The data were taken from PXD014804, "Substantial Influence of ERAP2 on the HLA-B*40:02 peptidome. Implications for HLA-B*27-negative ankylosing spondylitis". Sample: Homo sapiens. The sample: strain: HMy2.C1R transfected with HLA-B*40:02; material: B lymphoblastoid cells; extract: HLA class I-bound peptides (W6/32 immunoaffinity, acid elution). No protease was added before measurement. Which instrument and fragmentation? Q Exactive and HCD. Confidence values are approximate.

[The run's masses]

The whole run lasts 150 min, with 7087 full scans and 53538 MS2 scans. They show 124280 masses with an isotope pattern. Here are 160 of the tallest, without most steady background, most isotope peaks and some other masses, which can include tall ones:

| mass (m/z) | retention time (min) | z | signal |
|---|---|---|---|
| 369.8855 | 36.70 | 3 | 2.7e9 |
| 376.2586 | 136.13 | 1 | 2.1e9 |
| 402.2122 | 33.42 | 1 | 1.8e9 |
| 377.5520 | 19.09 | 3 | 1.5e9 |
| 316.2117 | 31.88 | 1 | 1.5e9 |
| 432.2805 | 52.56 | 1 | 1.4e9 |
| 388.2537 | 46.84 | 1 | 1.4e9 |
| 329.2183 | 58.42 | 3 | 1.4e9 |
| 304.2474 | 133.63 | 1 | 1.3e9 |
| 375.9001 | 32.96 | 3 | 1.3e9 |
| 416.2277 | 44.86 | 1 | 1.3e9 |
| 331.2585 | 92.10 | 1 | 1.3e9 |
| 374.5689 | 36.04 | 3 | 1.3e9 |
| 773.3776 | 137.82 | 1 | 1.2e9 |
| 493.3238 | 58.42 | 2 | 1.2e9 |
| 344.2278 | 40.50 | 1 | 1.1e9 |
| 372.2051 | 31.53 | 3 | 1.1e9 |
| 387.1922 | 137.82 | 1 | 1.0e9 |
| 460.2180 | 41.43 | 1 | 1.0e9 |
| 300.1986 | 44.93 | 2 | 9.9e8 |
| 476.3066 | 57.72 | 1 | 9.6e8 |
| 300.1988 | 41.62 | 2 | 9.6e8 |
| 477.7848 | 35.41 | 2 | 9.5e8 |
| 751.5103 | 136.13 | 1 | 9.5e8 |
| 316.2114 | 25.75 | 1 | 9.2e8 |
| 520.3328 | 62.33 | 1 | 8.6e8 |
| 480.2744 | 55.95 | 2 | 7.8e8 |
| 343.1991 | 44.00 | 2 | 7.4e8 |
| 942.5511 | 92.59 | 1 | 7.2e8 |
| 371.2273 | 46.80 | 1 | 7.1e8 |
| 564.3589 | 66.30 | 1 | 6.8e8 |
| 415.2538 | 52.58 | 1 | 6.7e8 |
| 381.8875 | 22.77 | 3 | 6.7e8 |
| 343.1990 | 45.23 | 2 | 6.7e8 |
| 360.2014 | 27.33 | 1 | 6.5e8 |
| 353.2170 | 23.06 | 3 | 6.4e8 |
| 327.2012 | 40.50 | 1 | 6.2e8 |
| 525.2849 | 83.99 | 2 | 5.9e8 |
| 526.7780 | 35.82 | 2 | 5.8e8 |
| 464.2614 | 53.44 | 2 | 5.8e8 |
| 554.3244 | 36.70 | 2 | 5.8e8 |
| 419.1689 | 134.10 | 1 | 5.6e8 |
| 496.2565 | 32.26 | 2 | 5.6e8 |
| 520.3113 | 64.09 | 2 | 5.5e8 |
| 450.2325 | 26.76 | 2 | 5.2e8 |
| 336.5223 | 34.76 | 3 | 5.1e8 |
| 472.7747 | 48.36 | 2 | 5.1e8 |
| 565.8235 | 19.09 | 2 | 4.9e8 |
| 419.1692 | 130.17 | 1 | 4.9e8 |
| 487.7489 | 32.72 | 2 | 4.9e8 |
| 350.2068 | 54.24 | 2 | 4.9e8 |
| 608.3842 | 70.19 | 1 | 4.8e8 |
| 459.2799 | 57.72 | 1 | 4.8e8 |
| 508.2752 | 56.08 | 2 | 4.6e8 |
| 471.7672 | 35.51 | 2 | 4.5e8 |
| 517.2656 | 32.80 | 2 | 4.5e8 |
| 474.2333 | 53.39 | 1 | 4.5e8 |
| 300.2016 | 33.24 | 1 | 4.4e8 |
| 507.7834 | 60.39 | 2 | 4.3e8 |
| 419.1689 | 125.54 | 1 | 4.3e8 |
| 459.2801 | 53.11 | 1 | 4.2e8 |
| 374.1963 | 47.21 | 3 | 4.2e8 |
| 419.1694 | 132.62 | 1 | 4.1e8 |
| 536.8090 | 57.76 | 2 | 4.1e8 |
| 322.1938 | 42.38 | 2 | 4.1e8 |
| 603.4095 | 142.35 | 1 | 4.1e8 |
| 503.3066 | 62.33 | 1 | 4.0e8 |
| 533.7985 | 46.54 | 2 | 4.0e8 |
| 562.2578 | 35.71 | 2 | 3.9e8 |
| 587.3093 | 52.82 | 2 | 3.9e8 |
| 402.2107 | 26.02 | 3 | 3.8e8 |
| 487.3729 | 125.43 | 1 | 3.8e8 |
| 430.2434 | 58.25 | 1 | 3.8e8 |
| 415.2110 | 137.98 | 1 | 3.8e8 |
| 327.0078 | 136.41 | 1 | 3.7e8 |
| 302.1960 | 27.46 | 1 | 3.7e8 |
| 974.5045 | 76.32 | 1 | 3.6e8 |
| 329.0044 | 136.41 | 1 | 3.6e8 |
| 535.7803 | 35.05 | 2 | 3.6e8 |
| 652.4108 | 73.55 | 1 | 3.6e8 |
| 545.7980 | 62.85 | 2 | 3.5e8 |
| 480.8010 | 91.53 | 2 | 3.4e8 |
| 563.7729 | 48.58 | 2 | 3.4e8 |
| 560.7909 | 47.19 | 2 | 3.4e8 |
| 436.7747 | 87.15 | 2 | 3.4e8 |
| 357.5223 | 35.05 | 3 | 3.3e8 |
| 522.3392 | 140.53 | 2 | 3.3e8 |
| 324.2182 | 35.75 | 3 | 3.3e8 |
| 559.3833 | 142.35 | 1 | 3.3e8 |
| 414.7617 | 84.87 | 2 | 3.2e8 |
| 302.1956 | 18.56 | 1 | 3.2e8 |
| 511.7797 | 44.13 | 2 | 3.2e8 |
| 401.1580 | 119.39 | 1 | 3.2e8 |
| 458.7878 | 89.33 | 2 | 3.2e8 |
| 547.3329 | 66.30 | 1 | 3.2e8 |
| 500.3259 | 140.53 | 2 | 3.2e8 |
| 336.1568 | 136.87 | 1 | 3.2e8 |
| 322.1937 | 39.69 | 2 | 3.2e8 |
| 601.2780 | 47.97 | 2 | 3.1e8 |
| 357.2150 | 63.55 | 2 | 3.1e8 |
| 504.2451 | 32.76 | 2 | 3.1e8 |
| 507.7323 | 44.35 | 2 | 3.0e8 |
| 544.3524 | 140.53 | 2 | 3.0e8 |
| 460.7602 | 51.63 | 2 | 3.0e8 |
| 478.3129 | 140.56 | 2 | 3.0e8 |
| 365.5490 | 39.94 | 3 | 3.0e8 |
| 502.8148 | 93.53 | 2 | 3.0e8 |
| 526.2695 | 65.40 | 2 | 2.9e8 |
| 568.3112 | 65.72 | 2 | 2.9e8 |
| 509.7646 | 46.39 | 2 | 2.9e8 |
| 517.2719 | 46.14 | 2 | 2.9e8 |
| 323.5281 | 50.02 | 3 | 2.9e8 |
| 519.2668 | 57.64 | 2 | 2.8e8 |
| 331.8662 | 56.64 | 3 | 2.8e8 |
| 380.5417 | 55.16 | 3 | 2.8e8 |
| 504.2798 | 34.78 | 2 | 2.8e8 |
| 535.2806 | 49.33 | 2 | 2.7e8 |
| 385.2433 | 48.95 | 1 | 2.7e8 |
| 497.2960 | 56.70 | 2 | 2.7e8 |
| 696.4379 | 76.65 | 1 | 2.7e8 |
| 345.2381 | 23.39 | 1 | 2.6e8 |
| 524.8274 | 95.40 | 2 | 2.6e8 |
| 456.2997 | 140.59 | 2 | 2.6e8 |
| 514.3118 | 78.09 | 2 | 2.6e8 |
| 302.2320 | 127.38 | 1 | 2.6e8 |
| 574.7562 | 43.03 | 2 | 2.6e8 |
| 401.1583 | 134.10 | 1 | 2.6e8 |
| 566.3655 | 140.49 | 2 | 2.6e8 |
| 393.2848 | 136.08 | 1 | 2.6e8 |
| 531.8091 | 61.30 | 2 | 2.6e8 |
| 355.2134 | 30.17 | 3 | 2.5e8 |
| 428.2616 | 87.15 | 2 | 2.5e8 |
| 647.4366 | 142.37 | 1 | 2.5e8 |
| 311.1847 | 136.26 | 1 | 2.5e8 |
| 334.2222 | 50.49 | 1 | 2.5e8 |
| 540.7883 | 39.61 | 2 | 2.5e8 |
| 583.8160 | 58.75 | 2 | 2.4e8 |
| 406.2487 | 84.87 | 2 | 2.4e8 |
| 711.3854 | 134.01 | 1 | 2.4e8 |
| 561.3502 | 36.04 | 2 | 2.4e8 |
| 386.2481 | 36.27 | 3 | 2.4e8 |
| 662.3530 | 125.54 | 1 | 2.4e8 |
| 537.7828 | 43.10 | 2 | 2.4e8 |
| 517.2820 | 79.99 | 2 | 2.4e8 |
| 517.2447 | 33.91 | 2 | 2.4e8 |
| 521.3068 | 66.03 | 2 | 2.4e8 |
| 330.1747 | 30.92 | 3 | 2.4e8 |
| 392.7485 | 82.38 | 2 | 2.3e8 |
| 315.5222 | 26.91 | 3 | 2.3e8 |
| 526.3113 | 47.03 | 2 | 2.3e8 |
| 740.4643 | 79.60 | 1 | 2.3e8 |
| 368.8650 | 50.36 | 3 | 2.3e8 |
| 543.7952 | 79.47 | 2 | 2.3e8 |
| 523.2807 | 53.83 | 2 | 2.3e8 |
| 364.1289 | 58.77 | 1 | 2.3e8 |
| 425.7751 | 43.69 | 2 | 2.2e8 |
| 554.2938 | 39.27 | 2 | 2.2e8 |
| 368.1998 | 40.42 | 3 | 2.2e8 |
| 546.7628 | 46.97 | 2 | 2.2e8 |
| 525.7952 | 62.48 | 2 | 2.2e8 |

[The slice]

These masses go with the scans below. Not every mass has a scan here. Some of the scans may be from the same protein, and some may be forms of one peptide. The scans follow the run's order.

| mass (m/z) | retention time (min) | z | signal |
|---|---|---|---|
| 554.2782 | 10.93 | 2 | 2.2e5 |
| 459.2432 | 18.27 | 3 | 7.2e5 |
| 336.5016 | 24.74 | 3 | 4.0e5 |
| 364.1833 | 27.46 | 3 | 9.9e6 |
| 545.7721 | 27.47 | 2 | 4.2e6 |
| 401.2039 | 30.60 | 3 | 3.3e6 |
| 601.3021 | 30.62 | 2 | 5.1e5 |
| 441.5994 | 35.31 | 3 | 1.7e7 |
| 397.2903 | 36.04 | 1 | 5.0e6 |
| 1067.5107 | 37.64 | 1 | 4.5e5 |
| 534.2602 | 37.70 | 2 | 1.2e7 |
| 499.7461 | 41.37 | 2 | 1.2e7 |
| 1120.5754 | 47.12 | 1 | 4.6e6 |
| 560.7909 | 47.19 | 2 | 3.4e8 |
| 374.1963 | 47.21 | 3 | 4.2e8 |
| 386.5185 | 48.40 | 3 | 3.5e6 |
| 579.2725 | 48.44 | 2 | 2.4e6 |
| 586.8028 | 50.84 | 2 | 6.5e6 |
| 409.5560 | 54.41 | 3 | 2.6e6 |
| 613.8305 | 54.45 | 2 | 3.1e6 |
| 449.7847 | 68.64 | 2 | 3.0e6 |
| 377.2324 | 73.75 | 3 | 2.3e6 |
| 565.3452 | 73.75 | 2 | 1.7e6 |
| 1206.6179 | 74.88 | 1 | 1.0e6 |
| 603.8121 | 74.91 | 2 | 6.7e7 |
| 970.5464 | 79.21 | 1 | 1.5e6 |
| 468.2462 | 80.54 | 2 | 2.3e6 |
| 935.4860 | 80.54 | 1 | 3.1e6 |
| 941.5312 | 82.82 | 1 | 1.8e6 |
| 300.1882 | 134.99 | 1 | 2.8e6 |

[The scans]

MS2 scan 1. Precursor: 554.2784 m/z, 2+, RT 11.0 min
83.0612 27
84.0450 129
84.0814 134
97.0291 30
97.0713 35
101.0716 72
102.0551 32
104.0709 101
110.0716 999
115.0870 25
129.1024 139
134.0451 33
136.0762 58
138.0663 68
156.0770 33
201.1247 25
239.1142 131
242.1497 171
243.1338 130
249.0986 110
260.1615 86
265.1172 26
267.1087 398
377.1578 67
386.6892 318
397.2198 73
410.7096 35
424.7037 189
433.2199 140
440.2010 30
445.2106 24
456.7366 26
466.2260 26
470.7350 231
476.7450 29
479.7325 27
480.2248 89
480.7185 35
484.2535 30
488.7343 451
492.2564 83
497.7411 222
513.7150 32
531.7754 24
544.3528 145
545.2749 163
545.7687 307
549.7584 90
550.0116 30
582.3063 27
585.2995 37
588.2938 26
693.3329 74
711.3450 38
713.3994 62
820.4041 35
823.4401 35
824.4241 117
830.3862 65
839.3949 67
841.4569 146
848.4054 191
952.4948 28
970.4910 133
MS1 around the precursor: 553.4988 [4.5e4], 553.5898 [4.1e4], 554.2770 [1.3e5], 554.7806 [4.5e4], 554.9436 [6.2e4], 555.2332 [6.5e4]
Matched peaks: {"260.1615": "y2+", "397.2198": "y3+", "484.2535": "y4+", "585.2995": "y5+", "713.3994": "y6+", "841.4569": "y7+", "970.4910": "y8+", "267.1087": "b2+", "711.3450": "b6+", "848.4054": "b7+", "424.7037": "b7++", "488.7343": "b8++", "242.1497": "y2-H2O+", "243.1338": "y2-NH3+", "823.4401": "y7-H2O+", "824.4241": "y7-NH3+", "952.4948": "y8-H2O+", "476.7450": "y8-H2O++", "249.0986": "b2-H2O+", "377.1578": "b3-H2O+", "693.3329": "b6-H2O+", "830.3862": "b7-H2O+", "479.7325": "b8-H2O++", "480.2248": "b8-NH3++", "239.1142": "a2+", "820.4041": "a7+", "545.2749": "parent-H2O++", "545.7687": "parent-NH3++", "84.0450": "imm(E-H2O)", "84.0814": "imm(K-NH3)", "101.0716": "imm(Q)", "102.0551": "imm(E)", "110.0716": "imm(H)"}
Peptide call: HEQKTSHQL [0.99]

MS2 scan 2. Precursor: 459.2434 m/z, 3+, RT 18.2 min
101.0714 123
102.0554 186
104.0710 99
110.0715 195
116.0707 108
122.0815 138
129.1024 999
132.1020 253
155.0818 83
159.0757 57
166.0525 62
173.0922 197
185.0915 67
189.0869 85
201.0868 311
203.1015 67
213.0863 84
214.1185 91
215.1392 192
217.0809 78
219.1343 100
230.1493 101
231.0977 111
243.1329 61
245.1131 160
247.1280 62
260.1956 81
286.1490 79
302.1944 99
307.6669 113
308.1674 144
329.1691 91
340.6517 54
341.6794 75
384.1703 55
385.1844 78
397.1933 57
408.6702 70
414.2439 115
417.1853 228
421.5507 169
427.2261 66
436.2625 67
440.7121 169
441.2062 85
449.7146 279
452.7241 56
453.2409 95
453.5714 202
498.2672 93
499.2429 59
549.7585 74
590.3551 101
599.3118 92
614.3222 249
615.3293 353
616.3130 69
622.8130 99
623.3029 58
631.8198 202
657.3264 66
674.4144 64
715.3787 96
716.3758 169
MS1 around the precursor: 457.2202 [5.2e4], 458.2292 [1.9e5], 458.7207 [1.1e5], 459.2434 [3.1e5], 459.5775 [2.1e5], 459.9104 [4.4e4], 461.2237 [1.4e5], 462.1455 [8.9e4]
Matched peaks: {"132.1020": "y1+", "260.1956": "y2+", "590.3551": "y5+", "286.1490": "b2+", "414.2439": "b3+", "657.3264": "b5+", "329.1691": "b5++", "622.8130": "b10++", "385.1844": "b6-NH3++", "499.2429": "b8-H2O++", "549.7585": "b9-H2O++", "453.2409": "parent-H2O+++", "453.5714": "parent-NH3+++", "101.0714": "imm(Q)", "102.0554": "imm(E)"}
Peptide call: REKQDETQTKI [0.99]

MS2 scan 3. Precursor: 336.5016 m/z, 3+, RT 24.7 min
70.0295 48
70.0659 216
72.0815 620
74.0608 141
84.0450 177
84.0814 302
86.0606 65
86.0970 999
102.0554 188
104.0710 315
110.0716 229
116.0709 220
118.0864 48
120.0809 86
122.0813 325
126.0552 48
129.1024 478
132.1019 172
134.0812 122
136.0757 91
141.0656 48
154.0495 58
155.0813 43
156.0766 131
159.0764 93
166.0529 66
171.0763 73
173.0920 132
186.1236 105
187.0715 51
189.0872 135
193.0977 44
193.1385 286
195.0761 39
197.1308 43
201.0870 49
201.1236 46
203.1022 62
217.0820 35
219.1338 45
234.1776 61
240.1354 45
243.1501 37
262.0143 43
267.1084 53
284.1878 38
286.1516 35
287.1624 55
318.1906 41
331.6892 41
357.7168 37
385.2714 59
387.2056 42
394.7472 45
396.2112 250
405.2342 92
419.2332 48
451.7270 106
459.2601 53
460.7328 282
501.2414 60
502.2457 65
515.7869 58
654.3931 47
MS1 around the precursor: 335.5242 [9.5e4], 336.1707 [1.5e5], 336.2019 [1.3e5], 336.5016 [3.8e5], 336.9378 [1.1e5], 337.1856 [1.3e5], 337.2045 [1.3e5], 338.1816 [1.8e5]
Matched peaks: {"203.1022": "y2+", "331.6892": "y5++", "396.2112": "y6++", "460.7328": "y7++", "217.0820": "b2+", "451.7270": "b7++", "387.2056": "y6-H2O++", "189.0872": "a2+", "70.0659": "imm(P)", "84.0450": "imm(E-H2O)", "102.0554": "imm(E)", "120.0809": "imm(F)"}
Peptide call: SEERFRPS [0.99]

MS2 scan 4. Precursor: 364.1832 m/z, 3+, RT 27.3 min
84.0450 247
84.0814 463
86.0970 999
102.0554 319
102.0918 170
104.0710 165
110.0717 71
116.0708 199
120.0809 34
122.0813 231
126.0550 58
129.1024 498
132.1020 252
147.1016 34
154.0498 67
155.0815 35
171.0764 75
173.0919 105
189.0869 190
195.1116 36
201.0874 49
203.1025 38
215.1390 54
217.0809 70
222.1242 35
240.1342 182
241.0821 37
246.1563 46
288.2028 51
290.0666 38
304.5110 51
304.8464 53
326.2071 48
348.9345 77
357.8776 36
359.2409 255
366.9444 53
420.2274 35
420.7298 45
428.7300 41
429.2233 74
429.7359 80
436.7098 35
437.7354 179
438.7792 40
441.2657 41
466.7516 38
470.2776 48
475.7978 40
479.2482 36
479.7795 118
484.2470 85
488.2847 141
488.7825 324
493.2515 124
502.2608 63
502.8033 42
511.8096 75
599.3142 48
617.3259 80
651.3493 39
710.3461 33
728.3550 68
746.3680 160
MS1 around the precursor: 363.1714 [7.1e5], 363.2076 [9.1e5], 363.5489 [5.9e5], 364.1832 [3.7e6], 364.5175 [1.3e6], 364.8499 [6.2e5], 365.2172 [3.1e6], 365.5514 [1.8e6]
Matched peaks: {"132.1020": "y1+", "288.2028": "y2+", "359.2409": "y3+", "488.2847": "y4+", "617.3259": "y5+", "746.3680": "y6+", "437.7354": "y7++", "502.2608": "y8++", "217.0809": "b2+", "173.0919": "b3++", "470.2776": "y4-H2O+", "599.3142": "y5-H2O+", "728.3550": "y6-H2O+", "428.7300": "y7-H2O++", "429.2233": "y7-NH3++", "493.2515": "y8-H2O++", "189.0869": "a2+", "84.0450": "imm(E-H2O)", "84.0814": "imm(K-NH3)", "86.0970": "imm(L/I)", "102.0554": "imm(E)"}
Peptide call: SEKEEEARL [0.99]

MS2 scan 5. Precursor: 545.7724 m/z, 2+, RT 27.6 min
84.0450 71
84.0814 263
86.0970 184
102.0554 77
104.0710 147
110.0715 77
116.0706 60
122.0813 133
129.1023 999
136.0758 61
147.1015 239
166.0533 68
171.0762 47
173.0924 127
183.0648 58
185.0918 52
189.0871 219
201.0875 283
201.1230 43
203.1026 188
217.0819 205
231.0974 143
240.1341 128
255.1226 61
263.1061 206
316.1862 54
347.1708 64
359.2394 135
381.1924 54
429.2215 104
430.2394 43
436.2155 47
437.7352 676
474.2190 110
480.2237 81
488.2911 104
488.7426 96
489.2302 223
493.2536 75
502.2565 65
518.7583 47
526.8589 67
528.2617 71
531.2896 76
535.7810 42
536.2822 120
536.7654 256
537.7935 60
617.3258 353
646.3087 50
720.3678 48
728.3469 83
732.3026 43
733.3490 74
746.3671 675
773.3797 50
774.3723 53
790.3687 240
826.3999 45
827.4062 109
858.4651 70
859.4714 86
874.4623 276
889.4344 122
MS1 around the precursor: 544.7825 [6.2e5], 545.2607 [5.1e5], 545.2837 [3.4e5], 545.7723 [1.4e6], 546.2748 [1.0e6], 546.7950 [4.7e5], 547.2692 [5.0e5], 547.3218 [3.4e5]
The same neutral mass as scan 4, in a different charge state and at about the same time. The peaks in common include scan 4's b2+, y3+, y5+, y6+, y7++ and y8++.
Matched peaks: {"359.2394": "y3+", "617.3258": "y5+", "746.3671": "y6+", "874.4623": "y7+", "437.7352": "y7++", "502.2565": "y8++", "217.0819": "b2+", "474.2190": "b4+", "732.3026": "b6+", "480.2237": "b8++", "429.2215": "y7-NH3++", "493.2536": "y8-H2O++", "189.0871": "a2+", "536.7654": "parent-H2O++", "84.0450": "imm(E-H2O)", "84.0814": "imm(K-NH3)", "86.0970": "imm(L/I)", "102.0554": "imm(E)"}
Peptide call: SEKEEEARL [0.99]

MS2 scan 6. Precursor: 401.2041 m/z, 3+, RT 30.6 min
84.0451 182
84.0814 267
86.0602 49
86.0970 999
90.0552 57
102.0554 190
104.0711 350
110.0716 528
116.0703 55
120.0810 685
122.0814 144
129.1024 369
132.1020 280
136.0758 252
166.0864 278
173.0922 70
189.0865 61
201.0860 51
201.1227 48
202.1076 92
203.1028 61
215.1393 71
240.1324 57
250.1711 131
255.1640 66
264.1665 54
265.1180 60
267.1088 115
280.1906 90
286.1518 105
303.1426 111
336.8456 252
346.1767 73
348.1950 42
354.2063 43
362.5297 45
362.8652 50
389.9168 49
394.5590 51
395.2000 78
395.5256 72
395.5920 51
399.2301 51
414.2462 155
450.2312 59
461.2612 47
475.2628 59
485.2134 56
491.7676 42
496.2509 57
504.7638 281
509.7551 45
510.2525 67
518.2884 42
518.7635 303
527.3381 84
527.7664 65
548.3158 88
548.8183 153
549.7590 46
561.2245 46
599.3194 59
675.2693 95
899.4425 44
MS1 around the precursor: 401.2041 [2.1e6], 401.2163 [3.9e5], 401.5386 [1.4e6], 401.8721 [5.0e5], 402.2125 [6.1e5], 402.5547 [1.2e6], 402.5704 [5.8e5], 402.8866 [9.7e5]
Matched peaks: {"166.0864": "y1+", "303.1426": "y2+", "561.2245": "y4+", "675.2693": "y5+", "286.1518": "b2+", "414.2462": "b3+", "527.3381": "b4+", "264.1665": "b4++", "899.4425": "b7+", "450.2312": "b7++", "518.7635": "b8++", "255.1640": "b4-H2O++", "509.7551": "b8-H2O++", "510.2525": "b8-NH3++", "395.2000": "parent-H2O+++", "395.5256": "parent-NH3+++", "267.1088": "internal EH", "84.0451": "imm(E-H2O)", "84.0814": "imm(K-NH3)", "86.0970": "imm(L/I)", "102.0554": "imm(E)", "110.0716": "imm(H)", "120.0810": "imm(F)"}
Peptide call: REKLNEEHF [0.99]

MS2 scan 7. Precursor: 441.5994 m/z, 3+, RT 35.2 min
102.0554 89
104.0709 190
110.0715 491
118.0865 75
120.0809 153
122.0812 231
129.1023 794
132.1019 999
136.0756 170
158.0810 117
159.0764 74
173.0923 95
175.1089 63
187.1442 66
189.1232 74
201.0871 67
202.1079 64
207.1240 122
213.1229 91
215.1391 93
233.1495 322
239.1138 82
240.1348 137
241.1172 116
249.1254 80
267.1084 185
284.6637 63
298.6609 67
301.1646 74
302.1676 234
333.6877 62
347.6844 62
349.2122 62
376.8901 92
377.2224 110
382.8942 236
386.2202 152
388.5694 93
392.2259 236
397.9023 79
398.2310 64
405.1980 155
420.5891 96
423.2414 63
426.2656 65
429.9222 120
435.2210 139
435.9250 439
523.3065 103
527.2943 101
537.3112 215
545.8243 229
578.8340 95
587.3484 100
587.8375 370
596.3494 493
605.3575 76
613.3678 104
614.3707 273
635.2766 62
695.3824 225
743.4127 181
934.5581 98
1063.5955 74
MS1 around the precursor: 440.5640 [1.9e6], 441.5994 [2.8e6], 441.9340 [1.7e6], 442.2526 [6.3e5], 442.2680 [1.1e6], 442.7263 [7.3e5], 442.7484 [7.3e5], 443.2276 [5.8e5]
Matched peaks: {"132.1019": "y1+", "233.1495": "y2+", "545.8243": "b8++", "596.3494": "b9++", "215.1391": "y2-H2O+", "605.3575": "y5-H2O+", "240.1348": "b2-H2O+", "241.1172": "b2-NH3+", "537.3112": "b8-NH3++", "587.3484": "b9-H2O++", "587.8375": "b9-NH3++", "435.9250": "parent-NH3+++", "102.0554": "imm(E)", "136.0756": "imm(Y)"}
Peptide call: KEWKKKYVTL [0.60] or other [0.40]

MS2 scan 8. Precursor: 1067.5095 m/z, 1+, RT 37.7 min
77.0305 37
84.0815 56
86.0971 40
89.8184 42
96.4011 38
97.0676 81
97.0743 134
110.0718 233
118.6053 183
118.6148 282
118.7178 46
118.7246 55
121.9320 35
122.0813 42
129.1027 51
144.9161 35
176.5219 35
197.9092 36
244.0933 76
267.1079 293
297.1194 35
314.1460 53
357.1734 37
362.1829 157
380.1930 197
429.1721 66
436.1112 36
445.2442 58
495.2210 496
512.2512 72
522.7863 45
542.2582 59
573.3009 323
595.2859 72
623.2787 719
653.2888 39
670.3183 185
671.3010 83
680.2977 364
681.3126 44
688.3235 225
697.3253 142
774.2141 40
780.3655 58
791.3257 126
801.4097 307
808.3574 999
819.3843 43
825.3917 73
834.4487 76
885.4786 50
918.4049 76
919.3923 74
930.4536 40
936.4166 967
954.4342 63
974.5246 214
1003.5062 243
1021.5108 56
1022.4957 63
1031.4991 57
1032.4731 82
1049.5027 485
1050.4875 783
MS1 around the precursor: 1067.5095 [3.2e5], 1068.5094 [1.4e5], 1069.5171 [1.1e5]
Matched peaks: {"445.2442": "y4+", "573.3009": "y5+", "688.3235": "y6+", "801.4097": "y7+", "930.4536": "y8+", "267.1079": "b2+", "380.1930": "b3+", "495.2210": "b4+", "623.2787": "b5+", "680.2977": "b6+", "808.3574": "b7+", "936.4166": "b8+", "670.3183": "y6-H2O+", "671.3010": "y6-NH3+", "791.3257": "b7-NH3+", "918.4049": "b8-H2O+", "919.3923": "b8-NH3+", "595.2859": "a5+", "780.3655": "a7+", "1049.5027": "parent-H2O+", "1050.4875": "parent-NH3+", "244.0933": "internal DQ", "314.1460": "internal QGQ", "429.1721": "internal DQGQ", "86.0971": "imm(L/I)", "110.0718": "imm(H)"}
Peptide call: HELDQGQQL [0.99]

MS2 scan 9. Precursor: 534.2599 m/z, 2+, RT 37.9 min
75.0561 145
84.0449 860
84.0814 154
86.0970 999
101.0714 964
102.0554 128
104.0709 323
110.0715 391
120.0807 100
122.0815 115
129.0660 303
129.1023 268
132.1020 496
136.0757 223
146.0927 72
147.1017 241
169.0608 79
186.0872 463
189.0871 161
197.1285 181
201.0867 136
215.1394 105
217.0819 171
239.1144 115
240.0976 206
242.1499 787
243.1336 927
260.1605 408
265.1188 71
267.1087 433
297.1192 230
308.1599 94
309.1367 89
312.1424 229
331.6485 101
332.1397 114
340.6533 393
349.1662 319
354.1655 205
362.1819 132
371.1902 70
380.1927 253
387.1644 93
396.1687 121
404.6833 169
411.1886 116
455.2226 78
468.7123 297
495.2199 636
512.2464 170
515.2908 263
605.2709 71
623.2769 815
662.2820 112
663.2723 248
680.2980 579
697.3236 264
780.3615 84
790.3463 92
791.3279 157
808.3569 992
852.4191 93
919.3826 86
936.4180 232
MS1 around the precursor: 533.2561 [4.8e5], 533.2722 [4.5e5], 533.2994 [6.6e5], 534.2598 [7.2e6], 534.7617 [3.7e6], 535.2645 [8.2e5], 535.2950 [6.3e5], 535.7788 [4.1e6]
Same neutral mass as scan 8, in a different charge state and at about the same time. Recurring here: scan 8's b2+, b3+, b4+, b5+, b6+, b7+ and b8+.
Matched peaks: {"132.1020": "y1+", "260.1605": "y2+", "267.1087": "b2+", "380.1927": "b3+", "495.2199": "b4+", "623.2769": "b5+", "312.1424": "b5++", "680.2980": "b6+", "340.6533": "b6++", "808.3569": "b7+", "404.6833": "b7++", "936.4180": "b8+", "468.7123": "b8++", "242.1499": "y2-H2O+", "243.1336": "y2-NH3+", "371.1902": "y3-NH3+", "362.1819": "b3-H2O+", "605.2709": "b5-H2O+", "663.2723": "b6-NH3+", "331.6485": "b6-H2O++", "332.1397": "b6-NH3++", "790.3463": "b7-H2O+", "791.3279": "b7-NH3+", "396.1687": "b7-NH3++", "919.3826": "b8-NH3+", "239.1144": "a2+", "780.3615": "a7+", "186.0872": "internal QG", "84.0449": "imm(E-H2O)", "86.0970": "imm(L/I)", "101.0714": "imm(Q)", "102.0554": "imm(E)", "110.0715": "imm(H)"}
Peptide call: HELDQGQQL [0.99]

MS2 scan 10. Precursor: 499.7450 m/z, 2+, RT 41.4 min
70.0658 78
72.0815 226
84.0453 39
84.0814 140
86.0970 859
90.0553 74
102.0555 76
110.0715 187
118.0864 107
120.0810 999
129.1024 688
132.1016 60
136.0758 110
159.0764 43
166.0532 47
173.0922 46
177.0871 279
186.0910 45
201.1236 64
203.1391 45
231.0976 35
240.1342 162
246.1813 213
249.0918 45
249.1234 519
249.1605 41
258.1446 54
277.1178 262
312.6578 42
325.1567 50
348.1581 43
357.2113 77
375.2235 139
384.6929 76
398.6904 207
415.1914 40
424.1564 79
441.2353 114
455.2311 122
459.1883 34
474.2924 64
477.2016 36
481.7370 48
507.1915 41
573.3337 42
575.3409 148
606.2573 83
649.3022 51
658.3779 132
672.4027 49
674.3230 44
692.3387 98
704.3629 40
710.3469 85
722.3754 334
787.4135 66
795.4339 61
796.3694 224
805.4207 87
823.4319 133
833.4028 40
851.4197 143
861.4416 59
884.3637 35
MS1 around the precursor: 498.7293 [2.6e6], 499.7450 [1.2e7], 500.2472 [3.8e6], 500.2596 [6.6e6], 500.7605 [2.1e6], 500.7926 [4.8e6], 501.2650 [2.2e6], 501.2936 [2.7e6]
Matched peaks: {"118.0864": "y1+", "246.1813": "y2+", "375.2235": "y3+", "474.2924": "y4+", "575.3409": "y5+", "722.3754": "y6+", "851.4197": "y7+", "277.1178": "b2+", "424.1564": "b3+", "357.2113": "y3-H2O+", "658.3779": "y6-CH4SO+", "704.3629": "y6-H2O+", "833.4028": "y7-H2O+", "507.1915": "b4-H2O+", "606.2573": "b5-H2O+", "249.1234": "a2+", "201.1236": "internal TV", "240.1342": "internal EK-H2O", "249.0918": "internal M[Oxidation]T", "258.1446": "internal EK", "348.1581": "internal M[Oxidation]TV", "477.2016": "internal EM[Oxidation]TV", "72.0815": "imm(V)", "84.0453": "imm(E-H2O)", "84.0814": "imm(K-NH3)", "102.0555": "imm(E)", "120.0810": "imm(F)"}
Peptide call: FEM[Oxidation]TVEKV [0.99]

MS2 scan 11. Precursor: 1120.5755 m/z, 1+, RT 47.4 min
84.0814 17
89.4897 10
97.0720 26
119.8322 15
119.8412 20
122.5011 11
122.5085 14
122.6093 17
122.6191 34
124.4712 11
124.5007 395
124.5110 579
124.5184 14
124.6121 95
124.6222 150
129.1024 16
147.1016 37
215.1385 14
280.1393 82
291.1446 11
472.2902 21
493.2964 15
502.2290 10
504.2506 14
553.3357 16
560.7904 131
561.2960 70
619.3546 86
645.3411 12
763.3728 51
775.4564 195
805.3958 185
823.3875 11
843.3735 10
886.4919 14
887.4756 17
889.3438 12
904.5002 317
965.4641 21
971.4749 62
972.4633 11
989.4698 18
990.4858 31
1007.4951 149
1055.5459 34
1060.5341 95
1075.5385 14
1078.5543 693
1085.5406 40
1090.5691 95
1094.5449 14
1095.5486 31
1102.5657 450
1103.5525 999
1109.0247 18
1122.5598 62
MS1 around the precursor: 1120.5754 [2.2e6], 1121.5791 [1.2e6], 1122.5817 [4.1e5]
Matched peaks: {"472.2902": "y4+", "619.3546": "y5+", "775.4564": "y6+", "904.5002": "y7+", "502.2290": "b4+", "805.3958": "b6+", "989.4698": "b8+", "886.4919": "y7-H2O+", "887.4756": "y7-NH3+", "971.4749": "b8-H2O+", "972.4633": "b8-NH3+", "1102.5657": "parent-H2O+", "1103.5525": "parent-NH3+"}
Peptide call: SEERFRPSL [0.99]

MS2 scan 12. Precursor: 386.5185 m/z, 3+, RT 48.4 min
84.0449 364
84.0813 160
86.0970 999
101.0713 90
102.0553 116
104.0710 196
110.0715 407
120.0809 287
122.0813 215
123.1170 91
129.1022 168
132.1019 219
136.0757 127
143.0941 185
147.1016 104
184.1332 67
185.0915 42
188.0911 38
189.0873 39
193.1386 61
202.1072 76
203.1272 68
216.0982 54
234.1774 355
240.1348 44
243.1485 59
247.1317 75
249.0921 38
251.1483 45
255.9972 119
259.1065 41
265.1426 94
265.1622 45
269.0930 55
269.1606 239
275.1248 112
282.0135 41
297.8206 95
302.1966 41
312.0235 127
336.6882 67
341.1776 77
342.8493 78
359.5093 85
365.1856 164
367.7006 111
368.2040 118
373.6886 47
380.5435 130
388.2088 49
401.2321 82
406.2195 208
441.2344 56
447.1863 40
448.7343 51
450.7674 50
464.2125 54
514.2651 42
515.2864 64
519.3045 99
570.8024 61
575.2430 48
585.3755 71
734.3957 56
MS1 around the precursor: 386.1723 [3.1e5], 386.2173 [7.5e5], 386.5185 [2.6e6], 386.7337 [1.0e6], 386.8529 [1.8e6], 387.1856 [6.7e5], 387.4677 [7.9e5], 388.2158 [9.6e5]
Matched peaks: {"132.1019": "y1+", "269.1606": "y2+", "406.2195": "y3+", "519.3045": "y4+", "734.3957": "y6+", "367.7006": "y6++", "441.2344": "y7++", "251.1483": "y2-H2O+", "388.2088": "y3-H2O+", "447.1863": "b4-CH4SO+", "575.2430": "b5-CH4SO+", "249.0921": "a2+", "365.1856": "parent-CH4SO+++", "84.0449": "imm(E-H2O)", "86.0970": "imm(L/I)", "101.0713": "imm(Q)", "102.0553": "imm(E)", "110.0715": "imm(H)", "120.0809": "imm(F)"}
Peptide call: M[Oxidation]EFSQIHHL [0.99]

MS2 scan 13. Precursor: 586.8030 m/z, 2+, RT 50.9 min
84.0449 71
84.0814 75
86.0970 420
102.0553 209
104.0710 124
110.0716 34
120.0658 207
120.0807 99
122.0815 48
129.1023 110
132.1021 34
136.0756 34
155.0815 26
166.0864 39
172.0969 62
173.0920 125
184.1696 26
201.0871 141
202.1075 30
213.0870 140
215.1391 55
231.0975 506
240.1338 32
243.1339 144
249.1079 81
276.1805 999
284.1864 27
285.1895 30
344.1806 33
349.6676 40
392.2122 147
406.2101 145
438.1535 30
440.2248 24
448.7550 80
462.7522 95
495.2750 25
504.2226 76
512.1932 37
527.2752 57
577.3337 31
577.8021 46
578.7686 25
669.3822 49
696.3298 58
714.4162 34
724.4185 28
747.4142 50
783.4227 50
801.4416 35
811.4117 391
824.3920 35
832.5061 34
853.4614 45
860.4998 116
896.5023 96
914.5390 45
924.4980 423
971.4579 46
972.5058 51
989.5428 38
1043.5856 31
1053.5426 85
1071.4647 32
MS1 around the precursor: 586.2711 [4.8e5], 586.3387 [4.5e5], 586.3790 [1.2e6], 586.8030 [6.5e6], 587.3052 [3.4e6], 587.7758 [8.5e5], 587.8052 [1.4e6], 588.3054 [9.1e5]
Matched peaks: {"120.0658": "y1+", "249.1079": "y2+", "669.3822": "y6+", "201.0871": "b2+", "504.2226": "b4+", "349.6676": "b6++", "811.4117": "b7+", "406.2101": "b7++", "924.4980": "b8+", "462.7522": "b8++", "1053.5426": "b9+", "527.2752": "b9++", "102.0553": "y1-H2O+", "231.0975": "y2-H2O+", "344.1806": "y3-H2O+", "440.2248": "b4-CH4SO+", "747.4142": "b7-CH4SO+", "860.4998": "b8-CH4SO+", "989.5428": "b9-CH4SO+", "173.0920": "a2+", "783.4227": "a7+", "896.5023": "a8+", "577.8021": "parent-H2O++", "215.1391": "internal IE-CO", "243.1339": "internal IE", "84.0449": "imm(E-H2O)", "86.0970": "imm(L/I)"}
Peptide call: AEM[Oxidation]RPPLIET [0.99]

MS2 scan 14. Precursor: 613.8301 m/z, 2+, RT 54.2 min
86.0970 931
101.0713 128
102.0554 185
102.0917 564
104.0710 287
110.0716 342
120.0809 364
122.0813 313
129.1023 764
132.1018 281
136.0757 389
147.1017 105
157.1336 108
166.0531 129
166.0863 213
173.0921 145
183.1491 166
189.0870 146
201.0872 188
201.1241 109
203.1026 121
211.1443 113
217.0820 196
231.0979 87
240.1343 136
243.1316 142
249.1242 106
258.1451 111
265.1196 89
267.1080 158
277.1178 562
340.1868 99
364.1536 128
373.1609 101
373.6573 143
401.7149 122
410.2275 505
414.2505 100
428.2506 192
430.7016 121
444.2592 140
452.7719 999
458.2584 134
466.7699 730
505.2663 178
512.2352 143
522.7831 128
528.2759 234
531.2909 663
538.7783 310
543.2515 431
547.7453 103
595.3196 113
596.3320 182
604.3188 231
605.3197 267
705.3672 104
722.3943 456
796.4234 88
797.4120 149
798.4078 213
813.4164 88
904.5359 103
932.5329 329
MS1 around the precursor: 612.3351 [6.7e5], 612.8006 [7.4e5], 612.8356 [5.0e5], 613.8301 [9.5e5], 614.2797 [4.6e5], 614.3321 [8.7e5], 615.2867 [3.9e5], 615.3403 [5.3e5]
Matched peaks: {"166.0863": "y1+", "505.2663": "y4+", "813.4164": "y7+", "258.1451": "b2+", "414.2505": "b3+", "722.3943": "b6+", "410.2275": "b7++", "932.5329": "b8+", "466.7699": "b8++", "531.2909": "b9++", "277.1178": "y2-H2O+", "240.1343": "b2-H2O+", "705.3672": "b6-NH3+", "401.7149": "b7-NH3++", "458.2584": "b8-NH3++", "522.7831": "b9-NH3++", "904.5359": "a8+", "605.3197": "parent-NH3++", "340.1868": "internal PIE", "86.0970": "imm(L/I)", "102.0554": "imm(E)", "120.0809": "imm(F)"}
Peptide call: KERPPNPIEF [0.99]

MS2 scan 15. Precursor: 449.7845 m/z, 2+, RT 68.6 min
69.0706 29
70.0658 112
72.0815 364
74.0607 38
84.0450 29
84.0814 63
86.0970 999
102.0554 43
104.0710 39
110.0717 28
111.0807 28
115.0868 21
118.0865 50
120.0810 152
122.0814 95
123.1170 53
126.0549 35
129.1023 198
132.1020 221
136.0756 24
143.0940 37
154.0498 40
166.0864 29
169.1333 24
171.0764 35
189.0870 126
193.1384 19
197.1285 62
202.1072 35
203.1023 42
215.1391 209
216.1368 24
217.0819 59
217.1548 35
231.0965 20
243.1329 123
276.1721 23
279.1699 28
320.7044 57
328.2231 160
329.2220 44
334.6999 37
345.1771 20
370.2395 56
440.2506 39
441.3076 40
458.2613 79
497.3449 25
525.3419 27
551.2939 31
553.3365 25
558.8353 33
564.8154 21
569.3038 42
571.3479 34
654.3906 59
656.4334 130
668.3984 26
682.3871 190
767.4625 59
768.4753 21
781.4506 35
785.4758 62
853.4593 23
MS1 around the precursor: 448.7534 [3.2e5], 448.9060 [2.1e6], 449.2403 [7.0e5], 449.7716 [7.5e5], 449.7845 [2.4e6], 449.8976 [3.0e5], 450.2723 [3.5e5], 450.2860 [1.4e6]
Matched peaks: {"132.1020": "y1+", "328.2231": "y3+", "441.3076": "y4+", "656.4334": "y6+", "785.4758": "y7+", "243.1329": "b2+", "458.2613": "b4+", "571.3479": "b5+", "668.3984": "b6+", "334.6999": "b6++", "767.4625": "b7+", "440.2506": "b4-H2O+", "553.3365": "b5-H2O+", "215.1391": "a2+", "169.1333": "internal PV-CO", "189.0870": "internal ES-CO", "197.1285": "internal PV", "217.0819": "internal ES", "345.1771": "internal ESK", "70.0658": "imm(P)", "72.0815": "imm(V)", "84.0450": "imm(E-H2O)", "84.0814": "imm(K-NH3)", "86.0970": "imm(L/I)", "102.0554": "imm(E)"}
Peptide call: IESKLPVI [0.50] or IESKLPVL [0.50]

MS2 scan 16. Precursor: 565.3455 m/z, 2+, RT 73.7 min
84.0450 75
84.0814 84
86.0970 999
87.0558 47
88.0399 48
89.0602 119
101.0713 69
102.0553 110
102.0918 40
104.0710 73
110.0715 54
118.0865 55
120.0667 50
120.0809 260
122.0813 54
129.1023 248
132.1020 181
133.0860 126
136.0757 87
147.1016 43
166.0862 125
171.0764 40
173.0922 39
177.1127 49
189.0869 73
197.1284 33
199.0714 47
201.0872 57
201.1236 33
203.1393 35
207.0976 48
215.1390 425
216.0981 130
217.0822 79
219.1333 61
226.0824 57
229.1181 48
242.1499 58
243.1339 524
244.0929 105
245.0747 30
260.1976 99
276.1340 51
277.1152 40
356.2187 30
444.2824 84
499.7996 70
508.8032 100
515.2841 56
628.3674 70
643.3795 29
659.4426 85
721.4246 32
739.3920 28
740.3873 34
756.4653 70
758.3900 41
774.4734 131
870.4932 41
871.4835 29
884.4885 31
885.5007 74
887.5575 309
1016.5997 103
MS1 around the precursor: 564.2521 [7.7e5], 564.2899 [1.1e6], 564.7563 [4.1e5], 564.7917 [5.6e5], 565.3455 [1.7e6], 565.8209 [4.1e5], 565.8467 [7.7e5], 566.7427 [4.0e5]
Matched peaks: {"132.1020": "y1+", "260.1976": "y2+", "659.4426": "y6+", "774.4734": "y7+", "887.5575": "y8+", "444.2824": "y8++", "1016.5997": "y9+", "508.8032": "y9++", "243.1339": "b2+", "356.2187": "b3+", "870.4932": "b8+", "499.7996": "b9++", "756.4653": "y7-H2O+", "740.3873": "b7-NH3+", "215.1390": "a2+", "201.1236": "internal LD-CO", "229.1181": "internal LD", "84.0450": "imm(E-H2O)", "84.0814": "imm(K-NH3)", "86.0970": "imm(L/I)", "88.0399": "imm(D)", "102.0553": "imm(E)"}
Peptide call: IELDGKTIKL [0.99]

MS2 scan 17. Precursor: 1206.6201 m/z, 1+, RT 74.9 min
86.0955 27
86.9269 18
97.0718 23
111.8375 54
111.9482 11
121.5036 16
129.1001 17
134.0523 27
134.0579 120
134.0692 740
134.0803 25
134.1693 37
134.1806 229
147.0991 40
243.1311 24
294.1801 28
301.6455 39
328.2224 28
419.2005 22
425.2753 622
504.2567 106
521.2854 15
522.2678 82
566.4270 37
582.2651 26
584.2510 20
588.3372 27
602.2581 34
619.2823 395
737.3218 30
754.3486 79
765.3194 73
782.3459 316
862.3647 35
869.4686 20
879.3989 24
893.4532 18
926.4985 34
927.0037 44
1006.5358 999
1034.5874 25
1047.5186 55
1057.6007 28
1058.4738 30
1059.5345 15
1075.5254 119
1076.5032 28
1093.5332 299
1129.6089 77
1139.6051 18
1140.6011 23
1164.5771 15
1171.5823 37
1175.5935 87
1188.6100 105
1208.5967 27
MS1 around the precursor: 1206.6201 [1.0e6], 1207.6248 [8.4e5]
Matched peaks: {"328.2224": "y3+", "425.2753": "y4+", "588.3372": "y5+", "1006.5358": "y8+", "504.2567": "b4+", "619.2823": "b5+", "782.3459": "b6+", "879.3989": "b7+", "1075.5254": "b9+", "602.2581": "b5-NH3+", "765.3194": "b6-NH3+", "862.3647": "b7-NH3+", "754.3486": "a6+", "1047.5186": "a9+", "1188.6100": "parent-H2O+", "294.1801": "internal PPV", "419.2005": "internal FRD", "582.2651": "internal FRDY", "86.0955": "imm(L/I)"}
Peptide call: AEFRDYPPVL [0.99]

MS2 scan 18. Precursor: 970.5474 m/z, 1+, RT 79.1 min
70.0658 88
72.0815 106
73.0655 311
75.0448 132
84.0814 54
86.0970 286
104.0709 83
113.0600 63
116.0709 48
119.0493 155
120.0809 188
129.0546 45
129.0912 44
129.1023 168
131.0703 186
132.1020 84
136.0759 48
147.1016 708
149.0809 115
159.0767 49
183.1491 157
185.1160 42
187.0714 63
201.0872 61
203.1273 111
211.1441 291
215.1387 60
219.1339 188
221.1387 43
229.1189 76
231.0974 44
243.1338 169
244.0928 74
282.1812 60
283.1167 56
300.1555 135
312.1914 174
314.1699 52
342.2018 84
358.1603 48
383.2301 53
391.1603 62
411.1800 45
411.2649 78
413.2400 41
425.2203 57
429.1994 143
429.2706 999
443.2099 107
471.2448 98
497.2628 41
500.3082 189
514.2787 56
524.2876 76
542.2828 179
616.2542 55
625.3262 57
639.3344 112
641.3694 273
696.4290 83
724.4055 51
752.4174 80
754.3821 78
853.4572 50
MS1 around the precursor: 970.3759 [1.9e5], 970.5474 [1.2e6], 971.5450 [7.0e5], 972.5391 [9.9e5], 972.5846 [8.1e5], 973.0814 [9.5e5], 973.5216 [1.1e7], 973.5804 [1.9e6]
Matched peaks: {"219.1339": "y2+", "429.2706": "y4+", "500.3082": "y5+", "243.1338": "b2+", "342.2018": "b3+", "471.2448": "b4+", "542.2828": "b5+", "639.3344": "b6+", "752.4174": "b7+", "215.1387": "a2+", "282.1812": "internal API", "300.1555": "internal VEA", "312.1914": "internal PIT", "358.1603": "internal EVE", "383.2301": "internal APIT", "429.1994": "internal EVEA", "70.0658": "imm(P)", "72.0815": "imm(V)", "86.0970": "imm(L/I)"}
Peptide call: IEVEAPITV [0.99]

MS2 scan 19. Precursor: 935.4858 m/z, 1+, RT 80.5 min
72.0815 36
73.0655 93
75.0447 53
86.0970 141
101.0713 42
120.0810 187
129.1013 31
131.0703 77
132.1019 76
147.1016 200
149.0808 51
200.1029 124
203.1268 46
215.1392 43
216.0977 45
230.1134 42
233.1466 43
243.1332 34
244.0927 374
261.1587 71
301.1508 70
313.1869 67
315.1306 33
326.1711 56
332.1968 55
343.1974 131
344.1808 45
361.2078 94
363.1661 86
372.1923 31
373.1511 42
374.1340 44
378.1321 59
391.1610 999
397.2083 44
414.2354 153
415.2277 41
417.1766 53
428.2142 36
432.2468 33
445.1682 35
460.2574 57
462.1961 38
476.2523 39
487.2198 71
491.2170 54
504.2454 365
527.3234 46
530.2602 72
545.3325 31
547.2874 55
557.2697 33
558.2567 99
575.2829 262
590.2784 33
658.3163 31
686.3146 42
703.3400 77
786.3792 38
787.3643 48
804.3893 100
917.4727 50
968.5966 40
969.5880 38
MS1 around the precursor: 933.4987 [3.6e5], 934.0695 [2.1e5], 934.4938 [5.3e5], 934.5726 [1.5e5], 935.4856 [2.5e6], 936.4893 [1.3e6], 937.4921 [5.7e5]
Matched peaks: {"132.1019": "y1+", "233.1466": "y2+", "361.2078": "y3+", "432.2468": "y4+", "545.3325": "y5+", "244.0927": "b2+", "391.1610": "b3+", "504.2454": "b4+", "575.2829": "b5+", "703.3400": "b6+", "804.3893": "b7+", "215.1392": "y2-H2O+", "343.1974": "y3-H2O+", "414.2354": "y4-H2O+", "527.3234": "y5-H2O+", "487.2198": "b4-NH3+", "557.2697": "b5-H2O+", "558.2567": "b5-NH3+", "686.3146": "b6-NH3+", "786.3792": "b7-H2O+", "787.3643": "b7-NH3+", "216.0977": "a2+", "363.1661": "a3+", "476.2523": "a4+", "547.2874": "a5+", "917.4727": "parent-H2O+", "200.1029": "internal AQ", "230.1134": "internal QT", "261.1587": "internal FL", "301.1508": "internal AQT", "313.1869": "internal LAQ", "332.1968": "internal FLA", "460.2574": "internal FLAQ", "86.0970": "imm(L/I)", "101.0713": "imm(Q)", "120.0810": "imm(F)"}
Peptide call: NEFLAQTL [0.99]

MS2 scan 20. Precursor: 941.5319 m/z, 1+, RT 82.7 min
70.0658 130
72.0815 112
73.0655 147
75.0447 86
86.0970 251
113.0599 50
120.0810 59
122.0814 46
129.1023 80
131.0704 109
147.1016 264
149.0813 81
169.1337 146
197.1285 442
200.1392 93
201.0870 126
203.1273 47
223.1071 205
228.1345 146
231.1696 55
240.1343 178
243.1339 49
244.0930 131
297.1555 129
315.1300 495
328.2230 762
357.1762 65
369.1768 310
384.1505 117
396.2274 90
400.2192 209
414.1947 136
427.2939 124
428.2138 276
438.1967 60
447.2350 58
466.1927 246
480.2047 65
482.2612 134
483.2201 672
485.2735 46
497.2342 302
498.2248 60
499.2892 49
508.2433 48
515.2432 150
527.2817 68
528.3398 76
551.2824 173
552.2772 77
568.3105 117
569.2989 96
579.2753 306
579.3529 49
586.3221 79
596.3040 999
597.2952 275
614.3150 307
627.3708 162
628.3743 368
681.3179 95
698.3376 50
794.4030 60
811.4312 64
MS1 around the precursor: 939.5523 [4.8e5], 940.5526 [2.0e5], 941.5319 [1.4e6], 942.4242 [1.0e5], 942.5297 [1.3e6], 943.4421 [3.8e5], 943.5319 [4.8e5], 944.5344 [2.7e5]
Matched peaks: {"231.1696": "y2+", "328.2230": "y3+", "427.2939": "y4+", "201.0870": "b2+", "315.1300": "b3+", "428.2138": "b4+", "515.2432": "b5+", "614.3150": "b6+", "497.2342": "b5-H2O+", "498.2248": "b5-NH3+", "596.3040": "b6-H2O+", "400.2192": "a4+", "586.3221": "a6+", "169.1337": "internal VP-CO", "197.1285": "internal VP", "200.1392": "internal NL-CO", "228.1345": "internal NL", "244.0930": "internal EN", "357.1762": "internal ENL", "70.0658": "imm(P)", "72.0815": "imm(V)", "86.0970": "imm(L/I)"}
Peptide call: AENLSVPVI [0.95]

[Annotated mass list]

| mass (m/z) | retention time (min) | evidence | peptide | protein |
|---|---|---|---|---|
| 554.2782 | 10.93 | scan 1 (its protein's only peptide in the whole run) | HEQKTSHQL | ICE1 (rests on one peptide) |
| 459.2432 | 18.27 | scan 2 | REKQDETQTKI | CTNNA1 |
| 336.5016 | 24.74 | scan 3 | SEERFRPS | CTNNA1 |
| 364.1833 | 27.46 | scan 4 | SEKEEEARL | PES1 |
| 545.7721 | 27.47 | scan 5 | SEKEEEARL | PES1 |
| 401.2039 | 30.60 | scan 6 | REKLNEEHF | MTR |
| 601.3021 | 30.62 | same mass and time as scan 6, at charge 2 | REKLNEEHF | MTR |
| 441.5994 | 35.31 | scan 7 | KEWKKKYVTL (uncertain) | AGAP2 (or a close relative), if the peptide is right |
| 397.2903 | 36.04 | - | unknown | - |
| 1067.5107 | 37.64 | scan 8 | HELDQGQQL | SUPT6H |
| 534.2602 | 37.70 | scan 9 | HELDQGQQL | SUPT6H |
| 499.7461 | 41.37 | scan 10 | FEM[Oxidation]TVEKV | GGNBP2 |
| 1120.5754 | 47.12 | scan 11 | SEERFRPSL | CTNNA1 |
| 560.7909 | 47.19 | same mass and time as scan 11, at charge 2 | SEERFRPSL | CTNNA1 |
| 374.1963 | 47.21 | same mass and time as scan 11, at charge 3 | SEERFRPSL | CTNNA1 |
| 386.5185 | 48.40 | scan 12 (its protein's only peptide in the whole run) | M[Oxidation]EFSQIHHL | ZNF710 (rests on one peptide) |
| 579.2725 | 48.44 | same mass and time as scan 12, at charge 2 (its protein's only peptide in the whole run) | M[Oxidation]EFSQIHHL | ZNF710 (rests on one peptide) |
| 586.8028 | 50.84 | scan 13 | AEM[Oxidation]RPPLIET | ERBIN |
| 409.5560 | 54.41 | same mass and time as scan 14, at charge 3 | KERPPNPIEF | DPY30 |
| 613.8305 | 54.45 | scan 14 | KERPPNPIEF | DPY30 |
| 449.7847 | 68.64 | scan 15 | IESKLPVI (I or L uncertain) | PDCD11 (or a close relative) |
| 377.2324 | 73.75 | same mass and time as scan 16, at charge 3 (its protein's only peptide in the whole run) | IELDGKTIKL | RAB1A (or a close relative) (rests on one peptide) |
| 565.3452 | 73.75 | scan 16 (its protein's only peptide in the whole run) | IELDGKTIKL | RAB1A (or a close relative) (rests on one peptide) |
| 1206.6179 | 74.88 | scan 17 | AEFRDYPPVL | SUPT6H |
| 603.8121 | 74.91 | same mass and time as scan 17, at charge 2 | AEFRDYPPVL | SUPT6H |
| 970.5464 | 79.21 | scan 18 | IEVEAPITV | PPP3CB |
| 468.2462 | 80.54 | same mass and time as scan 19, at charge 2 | NEFLAQTL | LTA4H |
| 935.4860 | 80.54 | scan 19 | NEFLAQTL | LTA4H |
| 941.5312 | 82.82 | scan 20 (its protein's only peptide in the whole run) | AENLSVPVI | LPCAT4 (rests on one peptide) |
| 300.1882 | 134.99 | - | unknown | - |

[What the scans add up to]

- Scans 2, 3 and 11: 3 peptides of Catenin alpha-1 (CTNNA1, P35221). These scans cover residues 297-305 and 872-882 of its 906 residues.
- Scans 8, 9 and 17: 2 peptides of Transcription elongation factor SPT6 (SUPT6H, Q7KZ85). These scans cover residues 869-877 and 901-910 of its 1726 residues.